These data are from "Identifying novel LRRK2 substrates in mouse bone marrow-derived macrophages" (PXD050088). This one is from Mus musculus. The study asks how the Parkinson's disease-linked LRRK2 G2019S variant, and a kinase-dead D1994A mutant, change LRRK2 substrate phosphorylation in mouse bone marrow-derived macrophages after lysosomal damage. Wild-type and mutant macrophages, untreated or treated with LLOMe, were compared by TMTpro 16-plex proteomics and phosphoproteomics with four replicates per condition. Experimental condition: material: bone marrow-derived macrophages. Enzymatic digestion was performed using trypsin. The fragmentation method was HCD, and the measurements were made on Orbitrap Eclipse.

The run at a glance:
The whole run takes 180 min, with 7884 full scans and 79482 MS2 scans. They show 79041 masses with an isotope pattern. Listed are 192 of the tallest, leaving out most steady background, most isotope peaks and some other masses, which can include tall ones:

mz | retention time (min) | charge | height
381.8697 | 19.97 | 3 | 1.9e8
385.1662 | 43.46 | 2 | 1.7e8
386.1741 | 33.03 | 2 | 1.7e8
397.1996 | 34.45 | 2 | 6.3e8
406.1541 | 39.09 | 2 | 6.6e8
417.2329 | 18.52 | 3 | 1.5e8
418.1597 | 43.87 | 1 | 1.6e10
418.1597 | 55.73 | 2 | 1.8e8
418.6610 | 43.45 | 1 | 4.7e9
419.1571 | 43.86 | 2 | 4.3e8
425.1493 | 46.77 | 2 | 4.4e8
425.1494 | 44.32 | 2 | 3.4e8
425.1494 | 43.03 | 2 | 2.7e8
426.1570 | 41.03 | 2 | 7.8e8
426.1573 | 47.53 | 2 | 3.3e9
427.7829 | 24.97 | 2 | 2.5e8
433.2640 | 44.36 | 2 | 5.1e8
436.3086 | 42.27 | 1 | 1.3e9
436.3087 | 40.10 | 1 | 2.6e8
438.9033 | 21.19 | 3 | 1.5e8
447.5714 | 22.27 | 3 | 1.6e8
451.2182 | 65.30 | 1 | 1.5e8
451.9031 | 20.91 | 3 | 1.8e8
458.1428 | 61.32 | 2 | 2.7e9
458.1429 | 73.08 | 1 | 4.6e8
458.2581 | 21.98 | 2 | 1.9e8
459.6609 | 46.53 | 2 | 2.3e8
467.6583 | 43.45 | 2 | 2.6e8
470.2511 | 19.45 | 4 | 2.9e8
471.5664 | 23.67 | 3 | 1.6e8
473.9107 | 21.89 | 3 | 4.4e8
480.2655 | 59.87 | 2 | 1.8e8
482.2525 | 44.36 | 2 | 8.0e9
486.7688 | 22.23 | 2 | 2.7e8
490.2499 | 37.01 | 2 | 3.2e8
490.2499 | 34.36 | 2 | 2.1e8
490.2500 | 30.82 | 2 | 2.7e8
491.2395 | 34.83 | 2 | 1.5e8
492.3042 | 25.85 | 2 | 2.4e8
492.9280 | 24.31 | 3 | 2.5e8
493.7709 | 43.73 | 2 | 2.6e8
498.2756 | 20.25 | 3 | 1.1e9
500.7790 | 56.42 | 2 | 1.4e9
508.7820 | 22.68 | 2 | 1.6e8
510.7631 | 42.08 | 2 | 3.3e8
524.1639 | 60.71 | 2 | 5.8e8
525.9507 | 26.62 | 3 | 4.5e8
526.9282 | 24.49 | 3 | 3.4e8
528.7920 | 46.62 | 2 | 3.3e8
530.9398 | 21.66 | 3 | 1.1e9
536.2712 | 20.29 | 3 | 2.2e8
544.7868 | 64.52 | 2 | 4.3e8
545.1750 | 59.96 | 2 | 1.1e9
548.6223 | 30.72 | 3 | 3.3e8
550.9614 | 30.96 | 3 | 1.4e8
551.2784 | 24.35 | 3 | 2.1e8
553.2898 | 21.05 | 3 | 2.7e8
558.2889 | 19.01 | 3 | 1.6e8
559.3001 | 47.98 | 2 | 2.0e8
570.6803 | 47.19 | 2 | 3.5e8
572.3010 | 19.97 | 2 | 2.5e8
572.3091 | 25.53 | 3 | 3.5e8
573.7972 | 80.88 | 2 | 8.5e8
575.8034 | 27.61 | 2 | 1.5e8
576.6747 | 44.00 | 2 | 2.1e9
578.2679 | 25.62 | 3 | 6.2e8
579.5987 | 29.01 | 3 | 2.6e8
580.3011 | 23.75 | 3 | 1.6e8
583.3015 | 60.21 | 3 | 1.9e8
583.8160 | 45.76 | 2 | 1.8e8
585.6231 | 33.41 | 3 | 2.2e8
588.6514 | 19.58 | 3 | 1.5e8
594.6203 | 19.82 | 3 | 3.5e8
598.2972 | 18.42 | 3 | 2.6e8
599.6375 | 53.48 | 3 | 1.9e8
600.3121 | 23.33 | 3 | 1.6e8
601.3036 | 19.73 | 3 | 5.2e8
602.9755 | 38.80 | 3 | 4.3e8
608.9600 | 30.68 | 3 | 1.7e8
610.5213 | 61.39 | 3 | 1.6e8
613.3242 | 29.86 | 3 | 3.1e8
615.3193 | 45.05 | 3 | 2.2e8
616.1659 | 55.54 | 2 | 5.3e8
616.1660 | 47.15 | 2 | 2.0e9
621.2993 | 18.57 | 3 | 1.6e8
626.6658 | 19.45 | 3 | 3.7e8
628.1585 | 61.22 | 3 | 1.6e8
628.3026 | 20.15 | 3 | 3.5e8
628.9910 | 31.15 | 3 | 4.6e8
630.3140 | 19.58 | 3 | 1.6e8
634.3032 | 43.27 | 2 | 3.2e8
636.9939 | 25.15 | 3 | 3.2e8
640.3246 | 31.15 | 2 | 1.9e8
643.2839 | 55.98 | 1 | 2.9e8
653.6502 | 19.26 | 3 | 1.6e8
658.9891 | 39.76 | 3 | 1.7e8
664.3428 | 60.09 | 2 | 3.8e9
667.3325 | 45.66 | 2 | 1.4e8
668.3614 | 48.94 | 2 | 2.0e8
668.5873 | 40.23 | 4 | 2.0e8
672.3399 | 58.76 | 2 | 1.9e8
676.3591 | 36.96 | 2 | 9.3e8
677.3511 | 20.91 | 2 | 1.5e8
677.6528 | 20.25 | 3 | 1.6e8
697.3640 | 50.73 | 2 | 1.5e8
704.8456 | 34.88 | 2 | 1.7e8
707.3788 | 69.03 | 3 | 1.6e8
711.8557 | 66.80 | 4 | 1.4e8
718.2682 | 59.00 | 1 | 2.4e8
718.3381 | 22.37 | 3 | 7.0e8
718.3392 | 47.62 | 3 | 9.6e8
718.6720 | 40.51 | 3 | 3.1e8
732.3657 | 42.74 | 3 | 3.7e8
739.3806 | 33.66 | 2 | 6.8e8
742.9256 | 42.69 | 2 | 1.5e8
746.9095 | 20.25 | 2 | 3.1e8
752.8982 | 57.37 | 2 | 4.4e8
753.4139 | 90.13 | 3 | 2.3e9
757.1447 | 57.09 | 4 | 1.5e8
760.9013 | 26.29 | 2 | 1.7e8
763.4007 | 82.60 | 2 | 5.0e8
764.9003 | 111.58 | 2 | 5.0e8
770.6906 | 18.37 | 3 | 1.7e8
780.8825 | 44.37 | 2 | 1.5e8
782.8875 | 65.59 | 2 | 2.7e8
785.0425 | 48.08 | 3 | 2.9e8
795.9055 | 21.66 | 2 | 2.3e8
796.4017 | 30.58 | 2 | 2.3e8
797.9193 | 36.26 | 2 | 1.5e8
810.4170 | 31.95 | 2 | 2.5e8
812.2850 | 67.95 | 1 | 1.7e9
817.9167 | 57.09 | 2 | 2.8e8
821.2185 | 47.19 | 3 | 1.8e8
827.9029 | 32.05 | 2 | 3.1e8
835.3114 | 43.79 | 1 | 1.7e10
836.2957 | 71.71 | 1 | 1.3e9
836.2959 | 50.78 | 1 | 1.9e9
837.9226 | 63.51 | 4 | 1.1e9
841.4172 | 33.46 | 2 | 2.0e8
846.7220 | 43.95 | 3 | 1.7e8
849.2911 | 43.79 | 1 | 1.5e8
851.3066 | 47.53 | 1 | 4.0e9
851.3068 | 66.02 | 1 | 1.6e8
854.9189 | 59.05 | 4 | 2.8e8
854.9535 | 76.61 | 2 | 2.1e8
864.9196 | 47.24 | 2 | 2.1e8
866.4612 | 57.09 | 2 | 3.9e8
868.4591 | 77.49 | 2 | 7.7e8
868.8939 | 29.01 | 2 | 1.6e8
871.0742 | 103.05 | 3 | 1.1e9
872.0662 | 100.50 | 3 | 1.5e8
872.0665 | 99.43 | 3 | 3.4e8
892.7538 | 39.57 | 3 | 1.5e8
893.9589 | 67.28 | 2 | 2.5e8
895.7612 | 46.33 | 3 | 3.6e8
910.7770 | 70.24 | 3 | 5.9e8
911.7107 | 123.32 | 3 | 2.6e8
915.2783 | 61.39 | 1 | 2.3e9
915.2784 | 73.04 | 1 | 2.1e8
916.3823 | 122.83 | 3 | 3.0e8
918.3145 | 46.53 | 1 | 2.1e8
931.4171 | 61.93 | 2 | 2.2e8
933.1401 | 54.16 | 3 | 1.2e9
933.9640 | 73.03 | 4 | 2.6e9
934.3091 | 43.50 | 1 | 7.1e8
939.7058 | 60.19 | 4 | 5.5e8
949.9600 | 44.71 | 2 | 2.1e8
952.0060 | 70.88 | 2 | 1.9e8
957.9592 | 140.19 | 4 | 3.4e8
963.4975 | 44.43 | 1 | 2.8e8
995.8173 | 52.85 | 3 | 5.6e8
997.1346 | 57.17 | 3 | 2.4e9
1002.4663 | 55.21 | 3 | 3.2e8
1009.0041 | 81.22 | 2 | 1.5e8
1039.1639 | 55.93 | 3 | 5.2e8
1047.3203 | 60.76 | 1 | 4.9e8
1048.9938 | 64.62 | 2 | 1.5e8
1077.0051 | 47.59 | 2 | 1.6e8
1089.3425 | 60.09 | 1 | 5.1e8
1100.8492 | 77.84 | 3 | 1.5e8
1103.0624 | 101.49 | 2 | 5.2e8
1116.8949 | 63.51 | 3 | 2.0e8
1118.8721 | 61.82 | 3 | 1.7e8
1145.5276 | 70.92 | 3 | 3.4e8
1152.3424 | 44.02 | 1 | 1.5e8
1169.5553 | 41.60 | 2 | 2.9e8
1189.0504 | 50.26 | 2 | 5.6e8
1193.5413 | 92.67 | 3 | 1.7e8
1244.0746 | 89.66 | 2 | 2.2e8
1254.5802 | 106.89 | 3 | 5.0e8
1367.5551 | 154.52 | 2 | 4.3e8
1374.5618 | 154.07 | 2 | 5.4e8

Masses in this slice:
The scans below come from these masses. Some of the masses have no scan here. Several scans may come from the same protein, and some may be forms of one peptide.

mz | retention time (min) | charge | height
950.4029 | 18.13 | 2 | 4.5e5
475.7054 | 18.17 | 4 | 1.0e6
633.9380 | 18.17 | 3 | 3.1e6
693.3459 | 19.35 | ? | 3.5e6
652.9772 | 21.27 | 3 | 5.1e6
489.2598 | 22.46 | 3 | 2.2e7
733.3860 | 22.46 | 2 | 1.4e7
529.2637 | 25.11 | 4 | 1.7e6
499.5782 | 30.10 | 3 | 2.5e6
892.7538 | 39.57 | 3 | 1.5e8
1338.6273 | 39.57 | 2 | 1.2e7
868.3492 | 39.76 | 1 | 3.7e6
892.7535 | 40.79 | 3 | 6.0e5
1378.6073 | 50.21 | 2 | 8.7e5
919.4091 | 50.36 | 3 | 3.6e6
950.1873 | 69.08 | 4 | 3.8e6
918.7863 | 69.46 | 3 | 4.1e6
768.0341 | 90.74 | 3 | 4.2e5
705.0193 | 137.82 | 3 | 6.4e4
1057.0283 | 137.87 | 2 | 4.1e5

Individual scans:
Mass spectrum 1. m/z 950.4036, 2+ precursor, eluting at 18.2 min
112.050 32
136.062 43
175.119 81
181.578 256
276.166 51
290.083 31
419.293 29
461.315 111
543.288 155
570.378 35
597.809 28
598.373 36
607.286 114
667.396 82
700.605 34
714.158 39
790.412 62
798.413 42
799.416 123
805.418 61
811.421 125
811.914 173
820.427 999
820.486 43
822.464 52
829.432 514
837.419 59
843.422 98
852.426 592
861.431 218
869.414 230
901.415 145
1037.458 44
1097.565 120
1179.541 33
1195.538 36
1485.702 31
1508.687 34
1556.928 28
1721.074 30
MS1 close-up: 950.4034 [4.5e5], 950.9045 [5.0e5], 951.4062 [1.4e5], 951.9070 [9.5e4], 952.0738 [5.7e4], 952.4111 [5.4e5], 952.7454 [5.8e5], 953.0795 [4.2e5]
Peak labels:
| m/z | ion |
|---|---|
| 175.119 | y1 |
| 276.166 | y2 |
| 607.286 | y5 |
| 461.315 | b1 |
| 598.373 | b2 |
| 543.288 | y5-CH4SO |
| 1037.458 | y9-H3PO4 |
| 667.396 | b3-H3PO4 |
| 1195.538 | b7-H3PO4 |
| 570.378 | a2 |
| 901.415 | p-H3PO4++ |
Possible sequences:
  (+304.21)-RHS(+79.97)HSHS(+79.97)PM(+15.99)STR (60%)
  (+304.21)-RHSHS(+79.97)HS(+79.97)PM(+15.99)STR (10%)
  (+304.21)-RHS(+79.97)HS(+79.97)HSPM(+15.99)STR (10%)
The doubt is over which residue is modified.
From: Transformer-2 protein homolog beta (Tra2b, P62996)

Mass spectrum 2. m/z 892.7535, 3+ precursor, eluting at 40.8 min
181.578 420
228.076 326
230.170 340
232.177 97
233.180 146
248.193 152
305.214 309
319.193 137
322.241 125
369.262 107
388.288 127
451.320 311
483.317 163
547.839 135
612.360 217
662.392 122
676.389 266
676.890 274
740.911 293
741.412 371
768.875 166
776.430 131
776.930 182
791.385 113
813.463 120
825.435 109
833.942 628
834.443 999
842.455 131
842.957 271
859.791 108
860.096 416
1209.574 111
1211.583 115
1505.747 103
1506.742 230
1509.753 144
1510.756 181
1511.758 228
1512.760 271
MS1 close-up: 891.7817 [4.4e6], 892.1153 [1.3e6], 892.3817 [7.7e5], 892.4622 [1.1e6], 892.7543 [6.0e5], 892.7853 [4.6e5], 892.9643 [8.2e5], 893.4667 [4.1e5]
Peak labels:
| m/z | ion |
|---|---|
| 451.320 | y1 |
| 813.463 | y5 |
| 768.875 | b12-H3PO4++ |
| 860.096 | p-H3PO4+++ |
| 305.214 | tag ion |
Possible sequences:
  (+304.21)-SSLRETTGSES(+79.97)DGGDSSSTK(+304.21) (15%)
  (+304.21)-SSLRETTGS(+79.97)ESDGGDSSSTK(+304.21) (10%)
  (+304.21)-SS(+79.97)LRETTGSESDGGDSSSTK(+304.21) (10%)
  (+304.21)-S(+79.97)SLRETTGSESDGGDSSSTK(+304.21) (10%)
The doubt is over which residue is modified.
From: Isoform 3 of SH3 domain-containing kinase-binding protein 1 (Sh3kbp1, Q8R550-3) (or a close relative), if the peptide is right

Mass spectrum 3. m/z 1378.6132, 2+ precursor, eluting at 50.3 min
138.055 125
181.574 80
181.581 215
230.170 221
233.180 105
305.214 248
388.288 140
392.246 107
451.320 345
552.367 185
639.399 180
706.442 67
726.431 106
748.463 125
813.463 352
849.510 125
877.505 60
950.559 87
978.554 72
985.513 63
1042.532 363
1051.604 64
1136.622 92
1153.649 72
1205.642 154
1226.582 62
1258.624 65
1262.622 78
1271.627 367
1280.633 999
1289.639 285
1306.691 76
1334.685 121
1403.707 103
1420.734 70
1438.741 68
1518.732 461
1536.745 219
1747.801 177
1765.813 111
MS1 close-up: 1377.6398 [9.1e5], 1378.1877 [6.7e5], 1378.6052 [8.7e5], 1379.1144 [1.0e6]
Peak labels:
| m/z | ion |
|---|---|
| 451.320 | y1 |
| 552.367 | y2 |
| 639.399 | y3 |
| 726.431 | y4 |
| 813.463 | y5 |
| 985.513 | y7 |
| 1042.532 | y8 |
| 392.246 | b1 |
| 748.463 | b4 |
| 877.505 | b5 |
| 978.554 | b6 |
| 1136.622 | b8 |
| 1226.582 | y10-H3PO4 |
| 1205.642 | b9-H3PO4 |
| 1334.685 | b10-H3PO4 |
| 849.510 | a5 |
| 950.559 | a6 |
| 305.214 | tag ion |
Possible sequences:
  (+304.21)-SSLRETTGS(+79.97)ES(+79.97)DGGDSSSTK(+304.21) (95%)
From: Isoform 3 of SH3 domain-containing kinase-binding protein 1 (Sh3kbp1, Q8R550-3) (or a close relative)

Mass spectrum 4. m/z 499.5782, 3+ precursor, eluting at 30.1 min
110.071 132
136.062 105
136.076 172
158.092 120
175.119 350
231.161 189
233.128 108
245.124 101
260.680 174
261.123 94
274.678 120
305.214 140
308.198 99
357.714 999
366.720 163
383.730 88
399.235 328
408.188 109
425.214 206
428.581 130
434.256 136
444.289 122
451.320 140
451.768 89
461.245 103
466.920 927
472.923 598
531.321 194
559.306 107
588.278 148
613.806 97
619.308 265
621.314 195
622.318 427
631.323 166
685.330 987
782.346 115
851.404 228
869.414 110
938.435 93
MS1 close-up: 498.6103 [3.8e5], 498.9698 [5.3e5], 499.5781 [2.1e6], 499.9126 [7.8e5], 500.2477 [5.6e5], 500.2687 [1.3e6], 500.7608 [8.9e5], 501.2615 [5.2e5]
Peak labels:
| m/z | ion |
|---|---|
| 175.119 | y1 |
| 425.214 | y3 |
| 588.278 | y4 |
| 685.330 | y5 |
| 231.161 | b1++ |
| 274.678 | b2++ |
| 158.092 | y1-NH3 |
| 245.124 | y2-NH3 |
| 408.188 | y3-NH3 |
| 851.404 | y7-H3PO4 |
| 938.435 | y8-H3PO4 |
| 531.321 | b2-NH3 |
| 357.714 | b4-H3PO4++ |
| 466.920 | p-H3PO4+++ |
| 233.128 | internal PY-CO |
| 261.123 | internal PY |
| 136.076 | Imm-Y |
| 305.214 | tag ion |
Possible sequences:
  (+304.21)-RSPS(+79.97)PYYSR (95%)
From: Transformer-2 protein homolog beta (Tra2b, P62996) (or a close relative)

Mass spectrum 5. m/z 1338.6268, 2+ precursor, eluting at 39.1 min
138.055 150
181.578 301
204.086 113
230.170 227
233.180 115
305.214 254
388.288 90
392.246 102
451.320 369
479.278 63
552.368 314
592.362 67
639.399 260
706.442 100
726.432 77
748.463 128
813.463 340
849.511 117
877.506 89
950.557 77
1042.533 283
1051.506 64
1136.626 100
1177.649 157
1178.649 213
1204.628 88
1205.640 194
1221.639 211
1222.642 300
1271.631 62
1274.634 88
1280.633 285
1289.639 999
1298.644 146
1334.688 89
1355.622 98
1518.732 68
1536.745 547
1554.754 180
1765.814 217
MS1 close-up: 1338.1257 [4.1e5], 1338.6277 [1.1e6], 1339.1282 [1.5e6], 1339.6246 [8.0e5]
Peak labels:
| m/z | ion |
|---|---|
| 451.320 | y1 |
| 552.368 | y2 |
| 639.399 | y3 |
| 726.432 | y4 |
| 813.463 | y5 |
| 1042.533 | y8 |
| 392.246 | b1 |
| 479.278 | b2 |
| 592.362 | b3 |
| 748.463 | b4 |
| 877.506 | b5 |
| 1136.626 | b8 |
| 1355.622 | y11-H3PO4 |
| 1205.640 | b9-H2O |
| 1334.688 | b10-H2O |
| 1536.745 | b12-H3PO4 |
| 1765.814 | b15-H3PO4 |
| 849.511 | a5 |
| 1289.639 | p-H3PO4++ |
| 305.214 | tag ion |
Possible sequences:
  (+304.21)-SSLRETTGSES(+79.97)DGGDSSSTK(+304.21) (50%)
  (+304.21)-SSLRETTGS(+79.97)ESDGGDSSSTK(+304.21) (45%)
The doubt is over which residue is modified.
From: Isoform 3 of SH3 domain-containing kinase-binding protein 1 (Sh3kbp1, Q8R550-3) (or a close relative)

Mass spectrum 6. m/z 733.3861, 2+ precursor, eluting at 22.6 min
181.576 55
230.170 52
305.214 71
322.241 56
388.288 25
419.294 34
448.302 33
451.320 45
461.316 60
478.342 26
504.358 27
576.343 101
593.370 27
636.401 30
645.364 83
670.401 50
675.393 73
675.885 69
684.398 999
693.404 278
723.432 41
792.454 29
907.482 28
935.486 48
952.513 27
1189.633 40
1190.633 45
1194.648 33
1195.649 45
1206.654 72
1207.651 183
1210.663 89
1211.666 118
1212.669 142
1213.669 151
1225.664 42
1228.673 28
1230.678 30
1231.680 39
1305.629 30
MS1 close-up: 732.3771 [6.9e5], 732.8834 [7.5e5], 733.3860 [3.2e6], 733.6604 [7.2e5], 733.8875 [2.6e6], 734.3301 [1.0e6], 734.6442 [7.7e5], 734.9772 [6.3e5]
Peak labels:
| m/z | ion |
|---|---|
| 451.320 | y1 |
| 636.401 | y4 |
| 723.432 | y5 |
| 461.316 | b1 |
| 576.343 | b2 |
| 792.454 | y6-H3PO4 |
| 907.482 | y7-H3PO4 |
| 645.364 | b3-H3PO4 |
| 684.398 | p-H3PO4++ |
| 305.214 | tag ion |
Possible sequences:
  (+304.21)-RDS(+79.97)SGGAK(+304.21) (98%)
From: 5'-AMP-activated protein kinase subunit beta-1 (Prkab1, Q9R078)

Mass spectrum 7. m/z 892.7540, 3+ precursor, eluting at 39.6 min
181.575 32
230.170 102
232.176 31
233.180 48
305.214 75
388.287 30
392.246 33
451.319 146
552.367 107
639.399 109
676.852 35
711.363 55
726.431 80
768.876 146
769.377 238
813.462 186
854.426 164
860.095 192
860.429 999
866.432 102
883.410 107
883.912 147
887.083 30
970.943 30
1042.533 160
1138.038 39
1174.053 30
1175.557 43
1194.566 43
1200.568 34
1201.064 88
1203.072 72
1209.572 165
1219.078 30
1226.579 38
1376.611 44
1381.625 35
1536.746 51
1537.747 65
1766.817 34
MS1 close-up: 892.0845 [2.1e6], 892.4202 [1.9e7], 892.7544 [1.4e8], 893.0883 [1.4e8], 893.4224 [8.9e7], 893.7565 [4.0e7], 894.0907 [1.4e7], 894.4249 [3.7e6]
Against scan 3, the neutral mass is about 79.97 Da lighter. Shared peaks include scan 3's b1, y1, y2, y3, y4, y5 and y8.
Peak labels:
| m/z | ion |
|---|---|
| 451.319 | y1 |
| 552.367 | y2 |
| 639.399 | y3 |
| 726.431 | y4 |
| 813.462 | y5 |
| 1042.533 | y8 |
| 392.246 | b1 |
| 676.852 | b10++ |
| 1226.579 | y10-H3PO4 |
| 711.363 | b11-H3PO4++ |
| 1536.746 | b12-H3PO4 |
| 768.876 | b12-H3PO4++ |
| 883.410 | b15-H3PO4++ |
| 860.095 | p-H3PO4+++ |
| 887.083 | p-NH3+++ |
| 305.214 | tag ion |
| 769.377 | b12-H3PO4++ isotope |
| 883.912 | b15-H3PO4++ isotope |
| 1537.747 | b12-H3PO4 isotope |
Possible sequences:
  (+304.21)-SSLRETTGSES(+79.97)DGGDSSSTK(+304.21) (80%)
From: Isoform 3 of SH3 domain-containing kinase-binding protein 1 (Sh3kbp1, Q8R550-3) (or a close relative), if the peptide is right

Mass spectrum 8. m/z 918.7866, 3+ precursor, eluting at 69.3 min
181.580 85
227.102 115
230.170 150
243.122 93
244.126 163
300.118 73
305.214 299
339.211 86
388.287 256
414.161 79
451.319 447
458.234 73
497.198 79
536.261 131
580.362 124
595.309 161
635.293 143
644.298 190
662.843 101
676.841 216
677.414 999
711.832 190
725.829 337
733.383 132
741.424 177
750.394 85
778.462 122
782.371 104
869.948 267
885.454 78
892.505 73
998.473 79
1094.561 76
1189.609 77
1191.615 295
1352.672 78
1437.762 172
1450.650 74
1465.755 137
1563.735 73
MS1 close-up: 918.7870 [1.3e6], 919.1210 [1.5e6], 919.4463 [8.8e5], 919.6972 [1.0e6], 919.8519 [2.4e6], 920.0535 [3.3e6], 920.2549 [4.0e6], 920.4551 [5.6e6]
Peak labels:
| m/z | ion |
|---|---|
| 451.319 | y1 |
| 580.362 | y2 |
| 677.414 | y3 |
| 339.211 | y3++ |
| 778.462 | y4 |
| 892.505 | y5 |
| 1094.561 | y7 |
| 1191.615 | y8 |
| 536.261 | b6++ |
| 644.298 | b8++ |
| 1450.650 | b9 |
| 725.829 | b9++ |
| 1563.735 | b10 |
| 782.371 | b10++ |
| 1189.609 | b8-H3PO4 |
| 595.309 | b8-H3PO4++ |
| 635.293 | b8-H2O++ |
| 1352.672 | b9-H3PO4 |
| 676.841 | b9-H3PO4++ |
| 1465.755 | b10-H3PO4 |
| 733.383 | b10-H3PO4++ |
| 227.102 | internal PE |
| 300.118 | internal PSD |
| 414.161 | internal PSDN |
| 305.214 | tag ion |
Possible sequences:
  (+304.21)-SRS(+79.97)EVQSEYLPSDNTPEK(+304.21) (50%)
  (+304.21)-S(+79.97)RSEVQSEYLPSDNTPEK(+304.21) (30%)
  (+304.21)-SRSEVQS(+79.97)EYLPSDNTPEK(+304.21) (15%)
The doubt is over which residue is modified.
From: Protein mono-ADP-ribosyltransferase PARP4 (Parp4, E9PYK3)

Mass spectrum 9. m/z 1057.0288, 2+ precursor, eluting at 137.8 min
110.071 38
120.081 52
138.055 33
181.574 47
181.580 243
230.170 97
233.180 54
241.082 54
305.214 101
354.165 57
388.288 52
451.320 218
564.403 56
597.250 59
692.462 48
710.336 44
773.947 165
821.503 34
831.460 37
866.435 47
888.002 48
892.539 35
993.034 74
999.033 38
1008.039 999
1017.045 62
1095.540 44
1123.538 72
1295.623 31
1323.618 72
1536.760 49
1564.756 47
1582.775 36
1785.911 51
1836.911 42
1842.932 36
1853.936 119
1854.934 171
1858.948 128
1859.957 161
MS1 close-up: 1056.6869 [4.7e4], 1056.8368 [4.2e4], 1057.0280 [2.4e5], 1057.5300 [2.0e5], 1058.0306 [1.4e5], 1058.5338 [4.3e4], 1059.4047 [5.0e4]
Peak labels:
| m/z | ion |
|---|---|
| 451.320 | y1 |
| 564.403 | y2 |
| 692.462 | y3 |
| 821.503 | y4 |
| 892.539 | y5 |
| 773.947 | y10++ |
| 831.460 | y11++ |
| 888.002 | y12++ |
| 241.082 | b2-H3PO4 |
| 354.165 | b3-H3PO4 |
| 597.250 | b5-H3PO4 |
| 710.336 | b6-H3PO4 |
| 866.435 | b7-H3PO4 |
| 1123.538 | b9-H3PO4 |
| 1323.618 | b11-H3PO4 |
| 1564.756 | b13-H3PO4 |
| 1008.039 | p-H3PO4++ |
| 305.214 | tag ion |
Possible sequences:
  (+42.01)-S(+79.97)ELDQLRQEAEQLK(+304.21) (99%)
From: Guanine nucleotide-binding protein G(I)/G(S)/G(T) subunit beta-1 (Gnb1, P62874)

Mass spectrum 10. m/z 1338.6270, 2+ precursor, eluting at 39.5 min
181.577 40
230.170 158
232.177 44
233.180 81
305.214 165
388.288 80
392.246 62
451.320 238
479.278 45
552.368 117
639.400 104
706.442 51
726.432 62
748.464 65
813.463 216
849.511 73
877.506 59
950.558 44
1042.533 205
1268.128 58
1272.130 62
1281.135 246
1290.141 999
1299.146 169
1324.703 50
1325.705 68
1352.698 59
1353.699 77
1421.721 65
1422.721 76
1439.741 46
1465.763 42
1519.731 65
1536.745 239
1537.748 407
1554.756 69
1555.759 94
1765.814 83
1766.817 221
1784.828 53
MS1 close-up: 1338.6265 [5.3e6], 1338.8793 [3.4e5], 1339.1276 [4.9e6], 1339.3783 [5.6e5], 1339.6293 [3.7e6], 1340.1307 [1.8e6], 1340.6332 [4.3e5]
Compared with scan 3, the neutral mass is about 79.97 Da lighter. The peaks in common include scan 3's b4, b5, y1, y2, y3, y4, y5 and y8.
Peak labels:
| m/z | ion |
|---|---|
| 451.320 | y1 |
| 552.368 | y2 |
| 639.400 | y3 |
| 726.432 | y4 |
| 813.463 | y5 |
| 1042.533 | y8 |
| 392.246 | b1 |
| 479.278 | b2 |
| 748.464 | b4 |
| 877.506 | b5 |
| 1352.698 | b10 |
| 1421.721 | b11-H3PO4 |
| 1536.745 | b12-H3PO4 |
| 1765.814 | b15-H3PO4 |
| 849.511 | a5 |
| 1324.703 | a10 |
| 305.214 | tag ion |
| 1325.705 | a10 isotope |
| 1353.699 | b10 isotope |
| 1422.721 | b11-H3PO4 isotope |
| 1537.748 | b12-H3PO4 isotope |
Possible sequences:
  (+304.21)-SSLRETTGSES(+79.97)DGGDSSSTK(+304.21) (85%)
  (+304.21)-SSLRETTGS(+79.97)ESDGGDSSSTK(+304.21) (5%)
The doubt is over which residue is modified.
From: Isoform 3 of SH3 domain-containing kinase-binding protein 1 (Sh3kbp1, Q8R550-3) (or a close relative)

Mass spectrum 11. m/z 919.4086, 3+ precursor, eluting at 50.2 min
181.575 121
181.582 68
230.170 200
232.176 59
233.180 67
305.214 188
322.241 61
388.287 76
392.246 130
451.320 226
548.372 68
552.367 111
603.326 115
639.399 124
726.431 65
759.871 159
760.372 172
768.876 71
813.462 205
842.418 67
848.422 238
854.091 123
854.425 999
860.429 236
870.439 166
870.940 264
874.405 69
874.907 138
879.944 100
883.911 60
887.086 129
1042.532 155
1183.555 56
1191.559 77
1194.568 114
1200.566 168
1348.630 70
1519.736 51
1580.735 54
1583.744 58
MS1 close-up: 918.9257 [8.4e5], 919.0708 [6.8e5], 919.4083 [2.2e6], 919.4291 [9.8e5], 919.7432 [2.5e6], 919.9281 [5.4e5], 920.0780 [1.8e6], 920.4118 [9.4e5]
Peak labels:
| m/z | ion |
|---|---|
| 451.320 | y1 |
| 552.367 | y2 |
| 639.399 | y3 |
| 726.431 | y4 |
| 813.462 | y5 |
| 1042.532 | y8 |
| 392.246 | b1 |
| 603.326 | b9-H3PO4++ |
| 305.214 | tag ion |
Possible sequences:
  (+304.21)-SSLRETTGS(+79.97)ES(+79.97)DGGDSSSTK(+304.21) (40%)
  (+304.21)-SS(+79.97)LRETTGSES(+79.97)DGGDSSSTK(+304.21) (15%)
  (+304.21)-SSLRETT(+79.97)GSES(+79.97)DGGDSSSTK(+304.21) (15%)
  (+304.21)-SSLRET(+79.97)TGSES(+79.97)DGGDSSSTK(+304.21) (10%)
The doubt is over which residue is modified.
From: Isoform 3 of SH3 domain-containing kinase-binding protein 1 (Sh3kbp1, Q8R550-3) (or a close relative), if the peptide is right

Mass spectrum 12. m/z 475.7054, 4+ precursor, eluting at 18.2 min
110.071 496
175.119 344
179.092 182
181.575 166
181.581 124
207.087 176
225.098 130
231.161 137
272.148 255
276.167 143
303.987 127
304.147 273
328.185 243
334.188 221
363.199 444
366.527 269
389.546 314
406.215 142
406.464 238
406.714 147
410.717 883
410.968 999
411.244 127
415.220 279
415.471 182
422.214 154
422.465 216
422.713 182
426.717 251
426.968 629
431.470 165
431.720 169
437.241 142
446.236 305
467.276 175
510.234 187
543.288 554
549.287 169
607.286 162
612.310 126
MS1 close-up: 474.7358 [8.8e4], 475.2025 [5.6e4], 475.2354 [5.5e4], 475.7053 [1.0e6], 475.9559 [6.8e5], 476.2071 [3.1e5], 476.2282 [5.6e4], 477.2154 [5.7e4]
Peak labels:
| m/z | ion |
|---|---|
| 175.119 | y1 |
| 276.167 | y2 |
| 363.199 | y3 |
| 510.234 | y4 |
| 607.286 | y5 |
| 304.147 | y5++ |
| 231.161 | b1++ |
| 446.236 | y4-CH4SO |
| 543.288 | y5-CH4SO |
| 272.148 | y5-CH4SO++ |
| 110.071 | Imm-H |
Possible sequences:
  (+304.21)-RHSHS(+79.97)HS(+79.97)PM(+15.99)STR (55%)
  (+304.21)-RHS(+79.97)HSHS(+79.97)PM(+15.99)STR (30%)
  (+304.21)-RHS(+79.97)HS(+79.97)HSPM(+15.99)STR (10%)
The doubt is over which residue is modified.
From: Transformer-2 protein homolog beta (Tra2b, P62996)

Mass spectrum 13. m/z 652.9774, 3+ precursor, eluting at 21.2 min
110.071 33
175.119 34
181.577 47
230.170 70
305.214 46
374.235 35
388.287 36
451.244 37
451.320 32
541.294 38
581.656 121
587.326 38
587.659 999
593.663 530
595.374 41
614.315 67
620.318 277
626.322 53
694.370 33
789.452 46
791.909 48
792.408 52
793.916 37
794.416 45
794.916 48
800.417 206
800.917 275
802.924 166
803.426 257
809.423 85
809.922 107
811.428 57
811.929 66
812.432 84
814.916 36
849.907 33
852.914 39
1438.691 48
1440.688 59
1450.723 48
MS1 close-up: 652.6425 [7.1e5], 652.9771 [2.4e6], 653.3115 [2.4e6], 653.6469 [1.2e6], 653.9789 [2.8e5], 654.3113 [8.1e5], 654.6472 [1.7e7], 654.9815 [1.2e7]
Peak labels:
| m/z | ion |
|---|---|
| 451.320 | y1 |
| 595.374 | y3 |
| 789.452 | y5 |
| 694.370 | y12-H3PO4++ |
| 620.318 | p-H3PO4+++ |
| 110.071 | Imm-H |
| 305.214 | tag ion |
Possible sequences:
  (+304.21)-S(+79.97)ASRS(+79.97)GSAHGSGK(+304.21) (30%)
  (+304.21)-S(+79.97)ASRSGS(+79.97)AHGSGK(+304.21) (30%)
  (+304.21)-S(+79.97)AS(+79.97)RSGSAHGSGK(+304.21) (25%)
The doubt is over which residue is modified.
From: Transformer-2 protein homolog beta (Tra2b, P62996)

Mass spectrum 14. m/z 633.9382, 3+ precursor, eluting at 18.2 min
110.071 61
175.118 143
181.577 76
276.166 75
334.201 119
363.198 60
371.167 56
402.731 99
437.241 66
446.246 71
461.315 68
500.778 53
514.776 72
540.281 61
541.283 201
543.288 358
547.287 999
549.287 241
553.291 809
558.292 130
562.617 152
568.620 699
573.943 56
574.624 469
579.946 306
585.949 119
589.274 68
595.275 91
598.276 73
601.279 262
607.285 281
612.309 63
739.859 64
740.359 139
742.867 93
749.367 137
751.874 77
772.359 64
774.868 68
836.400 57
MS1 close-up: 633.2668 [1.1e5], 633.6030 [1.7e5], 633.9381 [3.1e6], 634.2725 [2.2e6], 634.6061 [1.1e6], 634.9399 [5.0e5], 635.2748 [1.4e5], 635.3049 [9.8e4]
Peak labels:
| m/z | ion |
|---|---|
| 175.118 | y1 |
| 276.166 | y2 |
| 363.198 | y3 |
| 607.285 | y5 |
| 461.315 | b1 |
| 543.288 | y5-CH4SO |
| 589.274 | y5-H2O |
| 334.201 | b3-H3PO4++ |
| 402.731 | b4-H3PO4++ |
| 446.246 | b5-H3PO4++ |
| 514.776 | b6-H3PO4++ |
| 598.276 | b7-H3PO4++ |
| 601.279 | p-H3PO4+++ |
| 110.071 | Imm-H |
Possible sequences:
  (+304.21)-RHS(+79.97)HSHS(+79.97)PM(+15.99)STR (95%)
From: Transformer-2 protein homolog beta (Tra2b, P62996)

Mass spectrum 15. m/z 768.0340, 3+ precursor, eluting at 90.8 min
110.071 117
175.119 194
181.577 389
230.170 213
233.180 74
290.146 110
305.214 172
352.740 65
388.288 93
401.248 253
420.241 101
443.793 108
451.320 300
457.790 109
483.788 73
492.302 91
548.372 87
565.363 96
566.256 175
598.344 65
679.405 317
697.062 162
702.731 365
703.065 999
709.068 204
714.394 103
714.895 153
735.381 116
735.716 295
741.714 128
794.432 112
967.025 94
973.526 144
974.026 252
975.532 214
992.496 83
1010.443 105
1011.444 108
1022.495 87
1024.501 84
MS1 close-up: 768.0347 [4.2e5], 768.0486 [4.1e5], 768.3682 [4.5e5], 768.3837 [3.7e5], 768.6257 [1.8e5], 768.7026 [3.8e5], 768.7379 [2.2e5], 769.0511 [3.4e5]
Peak labels:
| m/z | ion |
|---|---|
| 175.119 | y1 |
| 290.146 | y2 |
| 566.256 | y4 |
| 1010.443 | y8 |
| 483.788 | b3-H3PO4++ |
| 735.381 | p-H3PO4+++ |
| 305.214 | tag ion |
| 735.716 | p-H3PO4+++ isotope |
| 1011.444 | y8 isotope |
Possible sequences:
  (+304.21)-K(+304.21)C(+57.02)S(+79.97)LDISEDFEDR (90%)
From: Protein mono-ADP-ribosyltransferase PARP4 (Parp4, E9PYK3)

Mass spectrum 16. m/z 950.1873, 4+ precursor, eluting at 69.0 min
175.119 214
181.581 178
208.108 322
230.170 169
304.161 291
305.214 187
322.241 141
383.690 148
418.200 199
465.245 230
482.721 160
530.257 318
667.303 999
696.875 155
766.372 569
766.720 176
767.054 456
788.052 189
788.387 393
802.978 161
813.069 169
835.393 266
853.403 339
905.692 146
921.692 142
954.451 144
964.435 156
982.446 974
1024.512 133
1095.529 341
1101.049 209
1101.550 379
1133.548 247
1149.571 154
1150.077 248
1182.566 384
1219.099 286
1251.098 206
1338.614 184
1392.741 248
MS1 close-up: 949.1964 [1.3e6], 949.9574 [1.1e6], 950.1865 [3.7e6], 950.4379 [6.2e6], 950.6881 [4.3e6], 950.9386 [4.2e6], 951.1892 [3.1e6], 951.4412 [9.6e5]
Peak labels:
| m/z | ion |
|---|---|
| 175.119 | y1 |
| 304.161 | y2 |
| 530.257 | y4 |
| 788.052 | y17+++ |
| 465.245 | b1 |
| 667.303 | b3 |
| 766.372 | b4 |
| 853.403 | b5 |
| 982.446 | b6 |
| 1095.529 | b7 |
| 1182.566 | b8 |
| 1392.741 | y9-CH4SO |
| 835.393 | b5-H2O |
| 964.435 | b6-H2O |
| 1338.614 | b10-H3PO4 |
| 954.451 | a6 |
| 305.214 | tag ion |
| 788.387 | y17+++ isotope |
Possible sequences:
  (+304.21)-C(+57.02)SDVSELSSS(+79.97)PPGPYHQEPYM(+15.99)SK(+304.21)PEER (40%)
  (+304.21)-C(+57.02)SDVSELSSSPPGPYHQEPYM(+15.99)S(+79.97)K(+304.21)PEER (25%)
  (+304.21)-C(+57.02)SDVSELSS(+79.97)SPPGPYHQEPYM(+15.99)SK(+304.21)PEER (10%)
  (+304.21)-C(+57.02)SDVSELSSSPPGPYHQEPY(+79.97)M(+15.99)SK(+304.21)PEER (5%)
The doubt is over which residue is modified.
From: 5'-AMP-activated protein kinase subunit beta-1 (Prkab1, Q9R078), if the peptide is right

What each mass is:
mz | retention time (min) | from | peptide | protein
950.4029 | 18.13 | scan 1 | (+304.21)-RHS(+79.97)HSHS(+79.97)PM(+15.99)STR (site uncertain) | Tra2b
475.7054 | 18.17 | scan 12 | (+304.21)-RHSHS(+79.97)HS(+79.97)PM(+15.99)STR (site uncertain) | Tra2b
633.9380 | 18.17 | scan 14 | (+304.21)-RHS(+79.97)HSHS(+79.97)PM(+15.99)STR | Tra2b
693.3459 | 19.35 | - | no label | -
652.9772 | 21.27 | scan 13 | (+304.21)-S(+79.97)ASRS(+79.97)GSAHGSGK(+304.21) (site uncertain) | Tra2b
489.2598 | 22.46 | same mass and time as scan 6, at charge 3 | (+304.21)-RDS(+79.97)SGGAK(+304.21) | Prkab1
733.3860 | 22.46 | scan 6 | (+304.21)-RDS(+79.97)SGGAK(+304.21) | Prkab1
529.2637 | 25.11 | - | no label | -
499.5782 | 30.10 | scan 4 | (+304.21)-RSPS(+79.97)PYYSR | Tra2b (or a close relative)
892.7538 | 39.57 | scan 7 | (+304.21)-SSLRETTGSES(+79.97)DGGDSSSTK(+304.21) (uncertain) | Sh3kbp1 (or a close relative), if the peptide is right
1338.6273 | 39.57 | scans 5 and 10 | (+304.21)-SSLRETTGSES(+79.97)DGGDSSSTK(+304.21) (site uncertain) | Sh3kbp1 (or a close relative)
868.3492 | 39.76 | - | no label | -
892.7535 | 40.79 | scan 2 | (+304.21)-SSLRETTGSES(+79.97)DGGDSSSTK(+304.21) (only a guess) | Sh3kbp1 (or a close relative), if the peptide is right
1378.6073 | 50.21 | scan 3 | (+304.21)-SSLRETTGS(+79.97)ES(+79.97)DGGDSSSTK(+304.21) | Sh3kbp1 (or a close relative)
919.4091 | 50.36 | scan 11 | (+304.21)-SSLRETTGS(+79.97)ES(+79.97)DGGDSSSTK(+304.21) (only a guess) | Sh3kbp1 (or a close relative), if the peptide is right
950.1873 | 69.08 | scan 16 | (+304.21)-C(+57.02)SDVSELSSS(+79.97)PPGPYHQEPYM(+15.99)SK(+304.21)PEER (only a guess) | Prkab1, if the peptide is right
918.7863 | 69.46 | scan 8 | (+304.21)-SRS(+79.97)EVQSEYLPSDNTPEK(+304.21) (site uncertain) | Parp4
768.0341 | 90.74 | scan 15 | (+304.21)-K(+304.21)C(+57.02)S(+79.97)LDISEDFEDR | Parp4
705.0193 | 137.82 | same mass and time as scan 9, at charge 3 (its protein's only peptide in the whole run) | (+42.01)-S(+79.97)ELDQLRQEAEQLK(+304.21) | Gnb1 (rests on one peptide)
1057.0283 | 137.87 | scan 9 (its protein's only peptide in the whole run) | (+42.01)-S(+79.97)ELDQLRQEAEQLK(+304.21) | Gnb1 (rests on one peptide)

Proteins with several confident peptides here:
- Scans 1, 4, 12, 13 and 14: 3 peptides of Transformer-2 protein homolog beta (Tra2b, P62996). These scans cover residues 16-28, 93-104 and 263-271 of its 288 residues. 1 of the peptides could also come from a close relative.
- Scans 8 and 15: 2 peptides of Protein mono-ADP-ribosyltransferase PARP4 (Parp4, E9PYK3). These scans cover residues 107-124 and 1264-1276 of its 1969 residues.